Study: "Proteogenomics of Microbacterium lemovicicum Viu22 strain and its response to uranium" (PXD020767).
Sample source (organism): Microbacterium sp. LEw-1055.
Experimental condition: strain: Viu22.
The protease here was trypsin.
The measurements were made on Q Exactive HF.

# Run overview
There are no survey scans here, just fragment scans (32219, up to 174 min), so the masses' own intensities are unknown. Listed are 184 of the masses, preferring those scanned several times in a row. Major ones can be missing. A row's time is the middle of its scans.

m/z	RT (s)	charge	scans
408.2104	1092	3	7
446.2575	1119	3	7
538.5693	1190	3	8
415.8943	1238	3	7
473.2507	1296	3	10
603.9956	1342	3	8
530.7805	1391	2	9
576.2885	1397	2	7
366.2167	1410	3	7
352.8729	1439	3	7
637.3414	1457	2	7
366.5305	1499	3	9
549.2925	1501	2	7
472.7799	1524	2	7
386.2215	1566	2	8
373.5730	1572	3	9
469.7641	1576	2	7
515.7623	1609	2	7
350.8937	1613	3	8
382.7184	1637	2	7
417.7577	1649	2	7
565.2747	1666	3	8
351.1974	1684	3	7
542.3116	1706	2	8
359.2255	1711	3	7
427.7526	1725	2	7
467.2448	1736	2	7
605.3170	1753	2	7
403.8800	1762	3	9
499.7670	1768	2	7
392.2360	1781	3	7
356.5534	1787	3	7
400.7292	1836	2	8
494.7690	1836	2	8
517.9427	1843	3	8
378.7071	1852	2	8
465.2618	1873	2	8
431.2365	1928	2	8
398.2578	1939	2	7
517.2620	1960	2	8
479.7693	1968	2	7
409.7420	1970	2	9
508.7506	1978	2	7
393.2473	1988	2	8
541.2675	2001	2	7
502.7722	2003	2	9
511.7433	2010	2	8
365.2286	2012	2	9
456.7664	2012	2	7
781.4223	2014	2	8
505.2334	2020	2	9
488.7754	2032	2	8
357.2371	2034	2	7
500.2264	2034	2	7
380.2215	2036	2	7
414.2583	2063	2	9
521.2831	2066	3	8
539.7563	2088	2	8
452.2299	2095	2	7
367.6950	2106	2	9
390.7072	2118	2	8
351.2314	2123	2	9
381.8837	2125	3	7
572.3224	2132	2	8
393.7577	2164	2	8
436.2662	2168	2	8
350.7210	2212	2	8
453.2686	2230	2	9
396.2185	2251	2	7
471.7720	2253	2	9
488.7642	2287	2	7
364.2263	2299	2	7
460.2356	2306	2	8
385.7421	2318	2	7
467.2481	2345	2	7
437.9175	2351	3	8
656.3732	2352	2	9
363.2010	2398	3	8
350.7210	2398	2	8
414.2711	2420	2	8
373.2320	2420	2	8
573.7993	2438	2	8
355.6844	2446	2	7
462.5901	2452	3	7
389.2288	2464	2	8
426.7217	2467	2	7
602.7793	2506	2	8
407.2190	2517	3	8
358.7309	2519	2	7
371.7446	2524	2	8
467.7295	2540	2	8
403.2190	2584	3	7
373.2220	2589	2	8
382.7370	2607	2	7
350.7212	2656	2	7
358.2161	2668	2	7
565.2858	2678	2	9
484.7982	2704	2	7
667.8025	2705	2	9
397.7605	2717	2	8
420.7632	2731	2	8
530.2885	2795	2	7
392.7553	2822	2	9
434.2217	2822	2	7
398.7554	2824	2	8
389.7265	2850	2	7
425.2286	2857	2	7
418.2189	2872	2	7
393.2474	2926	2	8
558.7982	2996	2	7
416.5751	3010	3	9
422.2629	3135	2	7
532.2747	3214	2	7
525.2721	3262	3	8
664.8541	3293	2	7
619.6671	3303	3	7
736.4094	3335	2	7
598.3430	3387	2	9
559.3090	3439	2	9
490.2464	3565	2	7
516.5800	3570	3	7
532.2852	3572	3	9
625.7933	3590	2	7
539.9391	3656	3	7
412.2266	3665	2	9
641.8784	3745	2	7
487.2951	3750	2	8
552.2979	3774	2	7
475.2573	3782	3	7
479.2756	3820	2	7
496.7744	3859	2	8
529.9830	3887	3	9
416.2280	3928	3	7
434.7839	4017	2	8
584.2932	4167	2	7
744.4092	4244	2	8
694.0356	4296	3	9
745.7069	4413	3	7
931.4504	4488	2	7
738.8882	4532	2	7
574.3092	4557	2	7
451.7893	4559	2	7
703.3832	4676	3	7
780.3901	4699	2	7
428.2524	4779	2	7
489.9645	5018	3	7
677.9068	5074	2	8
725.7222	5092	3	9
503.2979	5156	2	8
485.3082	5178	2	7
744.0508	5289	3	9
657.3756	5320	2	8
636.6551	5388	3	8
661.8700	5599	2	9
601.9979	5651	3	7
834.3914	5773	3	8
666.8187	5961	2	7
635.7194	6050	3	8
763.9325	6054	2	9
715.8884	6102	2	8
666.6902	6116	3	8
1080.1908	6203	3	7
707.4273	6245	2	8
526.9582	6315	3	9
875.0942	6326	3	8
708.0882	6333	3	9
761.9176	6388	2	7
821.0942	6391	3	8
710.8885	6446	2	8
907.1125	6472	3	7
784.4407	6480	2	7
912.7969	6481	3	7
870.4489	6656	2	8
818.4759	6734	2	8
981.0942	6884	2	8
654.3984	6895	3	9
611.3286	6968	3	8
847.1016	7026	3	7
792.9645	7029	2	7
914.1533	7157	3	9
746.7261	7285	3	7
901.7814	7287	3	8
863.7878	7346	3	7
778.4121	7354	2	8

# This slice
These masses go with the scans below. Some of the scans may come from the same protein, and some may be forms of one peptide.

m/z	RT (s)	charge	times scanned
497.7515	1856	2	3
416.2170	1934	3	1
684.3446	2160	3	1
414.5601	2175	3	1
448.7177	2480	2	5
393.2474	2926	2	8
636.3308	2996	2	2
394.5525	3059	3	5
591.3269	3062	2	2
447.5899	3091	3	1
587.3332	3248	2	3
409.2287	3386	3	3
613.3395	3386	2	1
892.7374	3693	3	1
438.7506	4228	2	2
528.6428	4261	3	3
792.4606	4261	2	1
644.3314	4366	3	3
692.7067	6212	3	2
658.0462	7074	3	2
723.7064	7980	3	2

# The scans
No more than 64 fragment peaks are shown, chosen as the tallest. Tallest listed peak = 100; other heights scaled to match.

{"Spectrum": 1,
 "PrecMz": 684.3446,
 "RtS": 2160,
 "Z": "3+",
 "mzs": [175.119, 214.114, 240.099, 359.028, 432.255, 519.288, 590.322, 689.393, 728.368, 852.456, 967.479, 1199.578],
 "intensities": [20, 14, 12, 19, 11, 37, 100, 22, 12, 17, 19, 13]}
What each peak is: 175.119 = y1 +R; 432.255 = y4 +TGV; 519.288 = y5 +S; 590.322 = y6 +A; 689.393 = y7 +V; 852.456 = y8 +Y; 967.479 = y9 +D; 728.368 = b6; 1199.578 = b10
Assignment: KGEREQVEQDYVASTGVR
Posterior probability: 90%

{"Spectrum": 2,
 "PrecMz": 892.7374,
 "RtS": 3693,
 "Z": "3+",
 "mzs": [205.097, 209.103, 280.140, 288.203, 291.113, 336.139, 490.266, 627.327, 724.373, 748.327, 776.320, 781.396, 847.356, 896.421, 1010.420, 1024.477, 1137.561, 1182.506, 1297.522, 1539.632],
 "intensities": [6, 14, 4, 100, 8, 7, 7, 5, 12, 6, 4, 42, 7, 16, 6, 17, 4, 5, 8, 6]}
What each peak is: 288.203 = y2 +LR; 490.266 = y4 +SD; 627.327 = y5 +H; 724.373 = y6 +P; 781.396 = y7 +G; 896.421 = y8 +D; 1024.477 = y9 +Q; 1137.561 = y10 +L; 205.097 = b2 +GF; 336.139 = b3 +M; 776.320 = b7; 847.356 = b8 +A; 1010.420 = b9 +Y; 1182.506 = b11 +TA; 1297.522 = b12 +D; 1539.632 = b14 +QN; 748.327 = a7; 209.103 = int(AH); 280.140 = int(AHA)
Assignment: GFMMTAHAYTADQNLQDGPHSDLR
Posterior probability: 99%

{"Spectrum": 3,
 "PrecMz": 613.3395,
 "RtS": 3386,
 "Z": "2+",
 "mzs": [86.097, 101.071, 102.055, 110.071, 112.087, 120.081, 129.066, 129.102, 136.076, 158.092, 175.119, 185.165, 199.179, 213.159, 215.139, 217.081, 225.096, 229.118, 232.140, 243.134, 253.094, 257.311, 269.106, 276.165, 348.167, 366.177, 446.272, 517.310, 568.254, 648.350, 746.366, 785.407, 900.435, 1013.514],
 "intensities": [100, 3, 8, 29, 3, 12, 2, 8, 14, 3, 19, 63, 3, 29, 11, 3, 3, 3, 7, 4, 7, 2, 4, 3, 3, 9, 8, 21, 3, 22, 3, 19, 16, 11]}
What each peak is: 175.119 = y1 +R; 276.165 = y2 +T; 446.272 = y4 +GL; 517.310 = y5 +A; 648.350 = y6 +M; 785.407 = y7 +H; 900.435 = y8 +D; 1013.514 = y9 +L; 213.159 = b2 +VI; 158.092 = y1-NH3; 185.165 = a2; 101.071 = int(AG-CO); 129.066 = int(AG); 215.139 = int(LT); 225.096 = int(DH-CO); 229.118 = int(LD); 253.094 = int(DH); 269.106 = int(HM); 366.177 = int(LDH); 86.097 = L/I immonium; 110.071 = H immonium; 112.087 = R-NH3 immonium
Assignment: VILDHMAGLTR
Posterior probability: 99%

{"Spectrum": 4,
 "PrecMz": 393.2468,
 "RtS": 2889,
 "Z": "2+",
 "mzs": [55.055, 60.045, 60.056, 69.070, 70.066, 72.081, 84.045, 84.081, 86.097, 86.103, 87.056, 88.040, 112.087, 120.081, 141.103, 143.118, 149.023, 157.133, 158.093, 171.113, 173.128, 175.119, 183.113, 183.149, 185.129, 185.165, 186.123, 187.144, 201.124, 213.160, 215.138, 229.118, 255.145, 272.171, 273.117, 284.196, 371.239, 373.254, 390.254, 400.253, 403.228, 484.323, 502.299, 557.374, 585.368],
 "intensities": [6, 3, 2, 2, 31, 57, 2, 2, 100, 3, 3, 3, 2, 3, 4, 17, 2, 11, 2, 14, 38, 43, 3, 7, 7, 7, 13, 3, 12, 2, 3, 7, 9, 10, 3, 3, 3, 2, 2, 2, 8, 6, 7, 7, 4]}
What each peak is: 175.119 = y1 +R; 272.171 = y2 +P; 371.239 = y3 +V; 484.323 = y4 +L; 585.368 = y5 +T; 201.124 = b2 +SL; 158.093 = y1-NH3; 255.145 = y2-NH3; 183.113 = b2-H2O; 60.045 = a1; 173.128 = a2; 185.165 = int(LV-CO); 187.144 = int(LT-CO); 213.160 = int(LV); 215.138 = int(LT); 70.066 = P immonium; 72.081 = V immonium; 86.097 = L/I immonium; 112.087 = R-NH3 immonium
Assignment: SLTLVPR
Posterior probability: 99%

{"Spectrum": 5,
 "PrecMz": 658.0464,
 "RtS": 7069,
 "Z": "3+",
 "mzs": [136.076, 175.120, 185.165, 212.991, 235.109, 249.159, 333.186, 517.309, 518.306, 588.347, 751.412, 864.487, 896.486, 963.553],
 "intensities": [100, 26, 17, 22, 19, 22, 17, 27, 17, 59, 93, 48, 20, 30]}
What each peak is: 175.120 = y1 +R; 333.186 = y3 +TG; 517.309 = y5 +AL; 588.347 = y6 +A; 751.412 = y7 +Y; 864.487 = y8 +I; 963.553 = y9 +V; 896.486 = b9; 235.109 = int(YA); 136.076 = Y immonium
Assignment: EAKPGVSNLLVIYAALTGR
Posterior probability: 90%

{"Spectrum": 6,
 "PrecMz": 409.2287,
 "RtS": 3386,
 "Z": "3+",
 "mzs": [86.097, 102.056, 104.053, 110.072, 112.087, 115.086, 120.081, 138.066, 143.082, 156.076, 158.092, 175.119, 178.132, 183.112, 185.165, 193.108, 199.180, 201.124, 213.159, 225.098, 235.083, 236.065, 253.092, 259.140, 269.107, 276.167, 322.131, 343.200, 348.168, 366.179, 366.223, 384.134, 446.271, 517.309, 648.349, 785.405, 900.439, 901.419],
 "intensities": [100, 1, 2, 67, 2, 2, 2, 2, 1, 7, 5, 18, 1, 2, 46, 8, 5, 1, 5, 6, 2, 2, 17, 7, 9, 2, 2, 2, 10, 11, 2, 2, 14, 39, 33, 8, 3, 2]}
The same neutral mass as scan 3, in a different charge state and at about the same time. Shared peaks include that scan's b2, y1, y2, y4, y5, y6, y7 and y8.
What each peak is: 175.119 = y1 +R; 276.167 = y2 +T; 446.271 = y4 +GL; 517.309 = y5 +A; 648.349 = y6 +M; 785.405 = y7 +H; 900.439 = y8 +D; 213.159 = b2 +VI; 158.092 = y1-NH3; 259.140 = y2-NH3; 185.165 = a2; 225.098 = int(DH-CO); 253.092 = int(DH); 269.107 = int(HM); 343.200 = int(AGLT); 366.179 = int(LDH); 384.134 = int(DHM); 86.097 = L/I immonium; 104.053 = M immonium; 110.072 = H immonium; 112.087 = R-NH3 immonium
Assignment: VILDHMAGLTR
Posterior probability: 99%

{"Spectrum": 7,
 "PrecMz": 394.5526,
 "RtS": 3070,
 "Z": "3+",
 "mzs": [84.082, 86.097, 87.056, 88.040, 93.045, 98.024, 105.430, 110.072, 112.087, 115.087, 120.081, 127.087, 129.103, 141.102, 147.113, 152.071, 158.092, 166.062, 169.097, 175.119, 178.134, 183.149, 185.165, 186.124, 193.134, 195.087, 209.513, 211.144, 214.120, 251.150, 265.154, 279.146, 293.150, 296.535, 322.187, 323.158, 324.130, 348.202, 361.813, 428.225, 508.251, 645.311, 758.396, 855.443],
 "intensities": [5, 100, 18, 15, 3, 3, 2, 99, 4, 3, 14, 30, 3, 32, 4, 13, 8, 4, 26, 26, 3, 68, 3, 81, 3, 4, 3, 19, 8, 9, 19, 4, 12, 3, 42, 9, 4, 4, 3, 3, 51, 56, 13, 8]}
What each peak is: 175.119 = y1 +R; 322.187 = y2 +F; 508.251 = y4 +GE; 645.311 = y5 +H; 323.158 = y5²⁺; 758.396 = y6 +I; 855.443 = y7 +P; 428.225 = y7²⁺; 214.120 = b2 +NV; 158.092 = y1-NH3; 87.056 = a1; 186.124 = a2; 183.149 = int(LP-CO); 195.087 = int(HG); 211.144 = int(LP); 251.150 = int(IH); 324.130 = int(HGE); 348.202 = int(PIH); 86.097 = L/I immonium; 110.072 = H immonium; 112.087 = R-NH3 immonium; 120.081 = F immonium
Assignment: NVLPIHGEFR
Posterior probability: 99%

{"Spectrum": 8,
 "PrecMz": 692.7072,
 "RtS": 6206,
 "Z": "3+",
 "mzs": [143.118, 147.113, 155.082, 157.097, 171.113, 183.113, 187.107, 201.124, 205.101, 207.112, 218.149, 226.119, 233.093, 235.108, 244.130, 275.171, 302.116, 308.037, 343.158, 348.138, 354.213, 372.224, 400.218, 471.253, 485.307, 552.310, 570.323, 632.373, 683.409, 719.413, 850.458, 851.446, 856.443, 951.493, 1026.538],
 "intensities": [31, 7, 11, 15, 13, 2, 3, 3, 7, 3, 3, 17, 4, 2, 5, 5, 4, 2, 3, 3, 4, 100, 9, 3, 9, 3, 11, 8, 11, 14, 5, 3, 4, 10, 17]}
What each peak is: 147.113 = y1 +K; 218.149 = y2 +A; 275.171 = y3 +G; 372.224 = y4 +P; 485.307 = y5 +L; 632.373 = y6 +F; 719.413 = y7 +S; 850.458 = y8 +M; 951.493 = y9 +T; 171.113 = b2 +AV; 343.158 = b4 +GD; 471.253 = b5 +K; 570.323 = b6 +V; 683.409 = b7 +I; 1026.538 = b10 +LDD; 201.124 = y2-NH3; 354.213 = y4-H2O; 552.310 = b6-H2O; 143.118 = a2; 155.082 = int(PG); 157.097 = int(VG); 205.101 = int(TM-CO); 207.112 = int(SF-CO); 226.119 = int(PGA); 233.093 = int(TM); 235.108 = int(SF); 244.130 = int(DK); 400.218 = int(VGDK)
Assignment: AVGDKVILDDVTMSFLPGAK
Posterior probability: 99%

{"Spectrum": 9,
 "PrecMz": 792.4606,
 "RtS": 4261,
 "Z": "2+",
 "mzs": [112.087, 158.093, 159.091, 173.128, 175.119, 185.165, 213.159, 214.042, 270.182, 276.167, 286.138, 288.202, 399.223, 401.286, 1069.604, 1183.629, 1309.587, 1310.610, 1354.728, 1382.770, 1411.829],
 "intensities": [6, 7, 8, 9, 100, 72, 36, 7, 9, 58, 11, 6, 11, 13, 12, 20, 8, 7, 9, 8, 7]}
What each peak is: 175.119 = y1 +R; 288.202 = y2 +L; 401.286 = y3 +I; 213.159 = b2 +IV; 270.182 = b3 +G; 399.223 = b4 +E; 1183.629 = b11; 158.093 = y1-NH3; 1069.604 = y9-NH3; 1354.728 = y12-NH3; 185.165 = a2; 286.138 = int(VGE); 112.087 = R-NH3 immonium
Assignment: IVGEVTADRLEILR
Posterior probability: 90%

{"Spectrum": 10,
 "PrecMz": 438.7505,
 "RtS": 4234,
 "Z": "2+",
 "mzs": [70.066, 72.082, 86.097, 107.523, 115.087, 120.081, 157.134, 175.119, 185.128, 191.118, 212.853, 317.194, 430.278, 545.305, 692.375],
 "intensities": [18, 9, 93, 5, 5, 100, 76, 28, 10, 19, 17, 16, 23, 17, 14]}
What each peak is: 175.119 = y1 +R; 317.194 = y3 +AA; 430.278 = y4 +I; 545.305 = y5 +D; 692.375 = y6 +F; 185.128 = b2 +AL; 157.134 = a2; 86.097 = L/I immonium; 120.081 = F immonium
Assignment: ALFDIAAR
Posterior probability: 99%

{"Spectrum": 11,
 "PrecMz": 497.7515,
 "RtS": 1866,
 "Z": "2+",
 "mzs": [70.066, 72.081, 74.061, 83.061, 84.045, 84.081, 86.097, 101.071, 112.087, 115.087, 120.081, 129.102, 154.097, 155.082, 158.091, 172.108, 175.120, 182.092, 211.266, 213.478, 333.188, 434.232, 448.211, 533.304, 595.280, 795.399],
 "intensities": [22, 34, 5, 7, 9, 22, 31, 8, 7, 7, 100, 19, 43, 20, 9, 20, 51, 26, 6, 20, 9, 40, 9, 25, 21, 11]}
What each peak is: 175.120 = y1 +R; 333.188 = y3 +AS; 434.232 = y4 +T; 533.304 = y5 +V; 795.399 = y7 +DF; 158.091 = y1-NH3; 182.092 = b2-H2O; 101.071 = a1; 172.108 = a2; 72.081 = V immonium; 74.061 = T immonium; 84.045 = Q-NH3 immonium; 112.087 = R-NH3 immonium; 120.081 = F immonium
Assignment: QADFVTASR
Posterior probability: 99%

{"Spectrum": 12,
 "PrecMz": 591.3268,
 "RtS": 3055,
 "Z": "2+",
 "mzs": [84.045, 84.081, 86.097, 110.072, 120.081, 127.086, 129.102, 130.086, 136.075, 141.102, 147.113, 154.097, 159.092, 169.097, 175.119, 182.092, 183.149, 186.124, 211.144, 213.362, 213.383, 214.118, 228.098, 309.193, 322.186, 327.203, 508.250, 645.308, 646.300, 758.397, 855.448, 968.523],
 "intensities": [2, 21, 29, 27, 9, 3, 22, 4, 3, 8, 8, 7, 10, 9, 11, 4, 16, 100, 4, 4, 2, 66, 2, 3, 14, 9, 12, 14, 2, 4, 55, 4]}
The same neutral mass as scan 7, at another charge and at about the same time. The peaks in common include scan 7's b2, y1, y2, y4, y5, y6 and y7.
What each peak is: 175.119 = y1 +R; 322.186 = y2 +F; 508.250 = y4 +GE; 645.308 = y5 +H; 758.397 = y6 +I; 855.448 = y7 +P; 968.523 = y8 +L; 214.118 = b2 +NV; 327.203 = b3 +L; 309.193 = b3-H2O; 186.124 = a2; 183.149 = int(LP-CO); 211.144 = int(LP); 84.045 = E-H2O immonium; 86.097 = L/I immonium; 110.072 = H immonium; 120.081 = F immonium
Assignment: NVLPIHGEFR
Posterior probability: 99%

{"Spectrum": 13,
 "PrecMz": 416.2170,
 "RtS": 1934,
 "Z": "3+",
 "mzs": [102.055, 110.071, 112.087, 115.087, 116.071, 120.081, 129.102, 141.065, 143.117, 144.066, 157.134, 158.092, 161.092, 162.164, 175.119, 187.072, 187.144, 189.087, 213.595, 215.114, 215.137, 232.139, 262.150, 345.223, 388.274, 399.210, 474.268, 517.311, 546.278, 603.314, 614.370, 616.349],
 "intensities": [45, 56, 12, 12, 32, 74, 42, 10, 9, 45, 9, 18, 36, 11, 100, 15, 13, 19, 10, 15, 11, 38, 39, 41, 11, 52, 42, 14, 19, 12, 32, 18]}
What each peak is: 175.119 = y1 +R; 232.139 = y2 +G; 345.223 = y3 +L; 474.268 = y4 +E; 603.314 = y5 +E; 189.087 = b2 +TS; 158.092 = y1-NH3; 215.114 = y2-NH3; 161.092 = a2; 102.055 = E immonium; 112.087 = R-NH3 immonium
Assignment: TSDRAIEELGR
Posterior probability: 99%

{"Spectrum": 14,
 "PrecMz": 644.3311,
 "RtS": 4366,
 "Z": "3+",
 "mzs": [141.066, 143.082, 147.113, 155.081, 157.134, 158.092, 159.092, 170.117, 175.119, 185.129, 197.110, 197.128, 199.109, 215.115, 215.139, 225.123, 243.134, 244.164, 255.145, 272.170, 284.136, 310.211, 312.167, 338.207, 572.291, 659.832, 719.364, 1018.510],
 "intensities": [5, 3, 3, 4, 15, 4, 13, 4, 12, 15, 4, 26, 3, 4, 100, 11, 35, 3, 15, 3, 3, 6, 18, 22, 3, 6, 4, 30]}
What each peak is: 175.119 = y1 +R; 272.170 = y2 +P; 572.291 = y5 +GWG; 719.364 = y6 +F; 1018.510 = y9 +PTT; 659.832 = y12²⁺ +SGR; 243.134 = b2 +EL; 158.092 = y1-NH3; 255.145 = y2-NH3; 312.167 = y3-NH3; 225.123 = b2-H2O; 338.207 = b3-H2O; 215.139 = a2; 143.082 = int(AA); 155.081 = int(GP); 157.134 = int(IA-CO); 185.129 = int(IA); 199.109 = int(PT); 159.092 = W immonium
Assignment: ELIAADSGRPTTFGWGPR
Posterior probability: 90%

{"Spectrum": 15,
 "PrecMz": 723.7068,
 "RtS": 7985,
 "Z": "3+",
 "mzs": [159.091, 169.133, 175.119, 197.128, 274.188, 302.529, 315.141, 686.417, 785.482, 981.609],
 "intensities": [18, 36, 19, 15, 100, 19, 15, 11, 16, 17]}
What each peak is: 175.119 = y1 +R; 274.188 = y2 +V; 686.417 = y6; 785.482 = y7 +V; 981.609 = y9 +PV; 169.133 = int(PV-CO); 197.128 = int(PV); 159.091 = W immonium
Assignment: AGLDDEIWQC(+57.02)PVVLLADVR
Posterior probability: 90%

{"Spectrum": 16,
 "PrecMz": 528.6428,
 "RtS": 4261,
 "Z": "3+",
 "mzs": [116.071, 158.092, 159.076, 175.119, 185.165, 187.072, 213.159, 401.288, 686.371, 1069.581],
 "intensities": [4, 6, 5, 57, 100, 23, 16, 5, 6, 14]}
The same neutral mass as scan 9, at another charge and at about the same time. The peaks in common include scan 9's b2, y1 and y3.
What each peak is: 175.119 = y1 +R; 401.288 = y3 +IL; 686.371 = y12²⁺; 213.159 = b2 +IV; 158.092 = y1-NH3; 1069.581 = y9-NH3; 185.165 = a2; 159.076 = int(GE-CO); 187.072 = int(GE)
Assignment: IVGEVTADRLEILR
Posterior probability: 60%

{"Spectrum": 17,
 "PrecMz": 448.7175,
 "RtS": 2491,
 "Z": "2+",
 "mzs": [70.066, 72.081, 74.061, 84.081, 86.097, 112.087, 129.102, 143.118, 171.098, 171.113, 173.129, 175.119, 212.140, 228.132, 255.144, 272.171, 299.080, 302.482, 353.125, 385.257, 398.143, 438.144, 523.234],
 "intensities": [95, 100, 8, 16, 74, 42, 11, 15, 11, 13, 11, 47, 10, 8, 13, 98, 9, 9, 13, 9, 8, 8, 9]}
What each peak is: nothing assigned
Assignment: unidentified

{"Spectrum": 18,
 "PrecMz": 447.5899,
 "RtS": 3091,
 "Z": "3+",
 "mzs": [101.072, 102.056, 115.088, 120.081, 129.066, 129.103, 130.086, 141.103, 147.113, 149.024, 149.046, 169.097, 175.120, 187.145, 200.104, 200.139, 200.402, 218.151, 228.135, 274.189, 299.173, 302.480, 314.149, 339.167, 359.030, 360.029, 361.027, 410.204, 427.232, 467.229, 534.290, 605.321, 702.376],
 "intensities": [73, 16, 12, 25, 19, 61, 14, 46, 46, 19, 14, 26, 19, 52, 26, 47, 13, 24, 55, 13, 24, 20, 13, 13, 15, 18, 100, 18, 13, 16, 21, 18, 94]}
What each peak is: 147.113 = y1 +K; 218.151 = y2 +A; 534.290 = y6; 605.321 = y7 +A; 702.376 = y8 +P; 129.066 = b2 +GA; 200.104 = b3 +A; 427.232 = b5 +IN; 129.103 = y1-H2O; 130.086 = y1-NH3; 200.139 = y2-H2O; 410.204 = b5-NH3; 101.072 = a2; 299.173 = int(AIN)
Assignment: GAAINIVPASTGAAK
Posterior probability: 99%

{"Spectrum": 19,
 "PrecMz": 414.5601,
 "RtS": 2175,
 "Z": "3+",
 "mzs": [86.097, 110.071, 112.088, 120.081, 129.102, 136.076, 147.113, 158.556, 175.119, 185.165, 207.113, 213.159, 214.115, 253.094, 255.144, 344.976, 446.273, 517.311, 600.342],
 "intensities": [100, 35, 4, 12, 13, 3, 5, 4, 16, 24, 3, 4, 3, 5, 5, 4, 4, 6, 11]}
Compared with scan 3, the neutral mass is about 15.99 Da heavier. The peaks in common include scan 3's b2, y1, y4 and y5.
What each peak is: 175.119 = y1 +R; 446.273 = y4 +GLT; 517.311 = y5 +A; 213.159 = b2 +VI; 600.342 = y6-CH4SO; 185.165 = a2; 253.094 = int(DH); 86.097 = L/I immonium; 110.071 = H immonium; 112.088 = R-NH3 immonium
Assignment: VILDHM(+15.99)AGLTR
Posterior probability: 90%

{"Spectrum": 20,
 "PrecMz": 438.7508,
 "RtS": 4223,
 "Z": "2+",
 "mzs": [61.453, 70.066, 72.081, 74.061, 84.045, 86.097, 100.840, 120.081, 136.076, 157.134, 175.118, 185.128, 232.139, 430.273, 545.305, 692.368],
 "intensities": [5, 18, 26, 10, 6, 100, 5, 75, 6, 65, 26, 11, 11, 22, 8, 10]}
Same precursor as scan 10 and at about the same time. Recurring here: scan 10's b2, y1, y4, y5 and y6.
What each peak is: 175.118 = y1 +R; 430.273 = y4 +IAA; 545.305 = y5 +D; 692.368 = y6 +F; 185.128 = b2 +AL; 157.134 = a2; 86.097 = L/I immonium; 120.081 = F immonium
Assignment: ALFDIAAR
Posterior probability: 98%

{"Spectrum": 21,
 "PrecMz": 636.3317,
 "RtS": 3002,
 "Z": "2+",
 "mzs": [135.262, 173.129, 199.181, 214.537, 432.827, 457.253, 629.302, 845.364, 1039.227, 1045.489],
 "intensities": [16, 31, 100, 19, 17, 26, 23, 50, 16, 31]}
What each peak is: 457.253 = y4; 629.302 = y6 +GD; 845.364 = y8 +TD; 1045.489 = y10 +SI; 199.181 = a2
Assignment: LISITDGDGQPR
Posterior probability: 90%

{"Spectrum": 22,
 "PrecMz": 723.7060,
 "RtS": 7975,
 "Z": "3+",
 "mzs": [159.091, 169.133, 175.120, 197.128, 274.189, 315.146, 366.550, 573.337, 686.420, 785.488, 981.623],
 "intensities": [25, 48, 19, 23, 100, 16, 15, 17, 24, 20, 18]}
The same precursor as scan 15 and at about the same time. The peaks in common include scan 15's y1, y2, y6, y7 and y9.
What each peak is: 175.120 = y1 +R; 274.189 = y2 +V; 573.337 = y5 +LAD; 686.420 = y6 +L; 785.488 = y7 +V; 981.623 = y9 +PV; 169.133 = int(PV-CO); 197.128 = int(PV); 315.146 = int(WQ); 159.091 = W immonium
Assignment: AGLDDEIWQC(+57.02)PVVLLADVR
Posterior probability: 90%

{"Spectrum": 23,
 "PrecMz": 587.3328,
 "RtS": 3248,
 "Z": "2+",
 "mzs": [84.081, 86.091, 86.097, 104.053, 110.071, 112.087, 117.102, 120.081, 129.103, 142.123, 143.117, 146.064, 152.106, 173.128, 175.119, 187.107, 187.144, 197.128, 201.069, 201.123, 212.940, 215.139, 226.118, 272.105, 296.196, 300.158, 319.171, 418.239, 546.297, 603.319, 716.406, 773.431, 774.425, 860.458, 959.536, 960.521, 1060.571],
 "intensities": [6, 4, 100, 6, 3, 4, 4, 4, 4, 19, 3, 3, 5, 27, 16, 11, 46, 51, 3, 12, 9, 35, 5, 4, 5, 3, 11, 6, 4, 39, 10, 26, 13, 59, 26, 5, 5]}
What each peak is: 175.119 = y1 +R; 319.171 = y3 +GS; 418.239 = y4 +V; 546.297 = y5 +Q; 603.319 = y6 +G; 716.406 = y7 +L; 773.431 = y8 +G; 860.458 = y9 +S; 959.536 = y10 +V; 1060.571 = y11 +T; 215.139 = b2 +IT; 197.128 = b2-H2O; 296.196 = b3-H2O; 187.144 = a2; 173.128 = int(TV-CO); 187.107 = int(VS); 201.123 = int(TV); 86.097 = L/I immonium; 112.087 = R-NH3 immonium
Assignment: ITVSGLGQVGSR
Posterior probability: 99%

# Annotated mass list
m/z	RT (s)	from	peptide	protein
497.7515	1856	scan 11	QADFVTASR	-
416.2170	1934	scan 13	TSDRAIEELGR	-
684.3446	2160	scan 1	KGEREQVEQDYVASTGVR	-
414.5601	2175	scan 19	VILDHM(+15.99)AGLTR	-
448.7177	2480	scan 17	unlabelled	-
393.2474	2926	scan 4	SLTLVPR	-
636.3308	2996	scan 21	LISITDGDGQPR	-
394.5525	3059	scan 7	NVLPIHGEFR	-
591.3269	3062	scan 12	NVLPIHGEFR	-
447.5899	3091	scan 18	GAAINIVPASTGAAK	Glyceraldehyde-3-phosphate dehydrogenase (A0A147F0M0)
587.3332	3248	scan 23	ITVSGLGQVGSR	-
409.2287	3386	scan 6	VILDHMAGLTR	-
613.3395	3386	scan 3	VILDHMAGLTR	-
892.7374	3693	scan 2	GFMMTAHAYTADQNLQDGPHSDLR	Glyceraldehyde-3-phosphate dehydrogenase (A0A147F0M0)
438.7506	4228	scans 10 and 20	ALFDIAAR	-
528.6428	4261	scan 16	IVGEVTADRLEILR (uncertain)	guaA, if the peptide is right
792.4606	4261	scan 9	IVGEVTADRLEILR	guaA
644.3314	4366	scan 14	ELIAADSGRPTTFGWGPR	-
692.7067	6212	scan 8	AVGDKVILDDVTMSFLPGAK	-
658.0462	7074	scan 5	EAKPGVSNLLVIYAALTGR	-
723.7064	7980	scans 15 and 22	AGLDDEIWQC(+57.02)PVVLLADVR	guaA

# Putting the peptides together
- Scans 2 and 18: 2 peptides of Glyceraldehyde-3-phosphate dehydrogenase (NS220_03895, A0A147F0M0, Microbacterium testaceum). These scans cover residues 174-197 and 201-215 of its 336 residues.
- Scans 9, 15 and 22: 2 peptides of GMP synthase [glutamine-hydrolyzing] (guaA, A0A2T7WHU6, Microbacterium testaceum). These scans cover residues 412-425 and 438-456 of its 526 residues. Scan 16 may belong here too.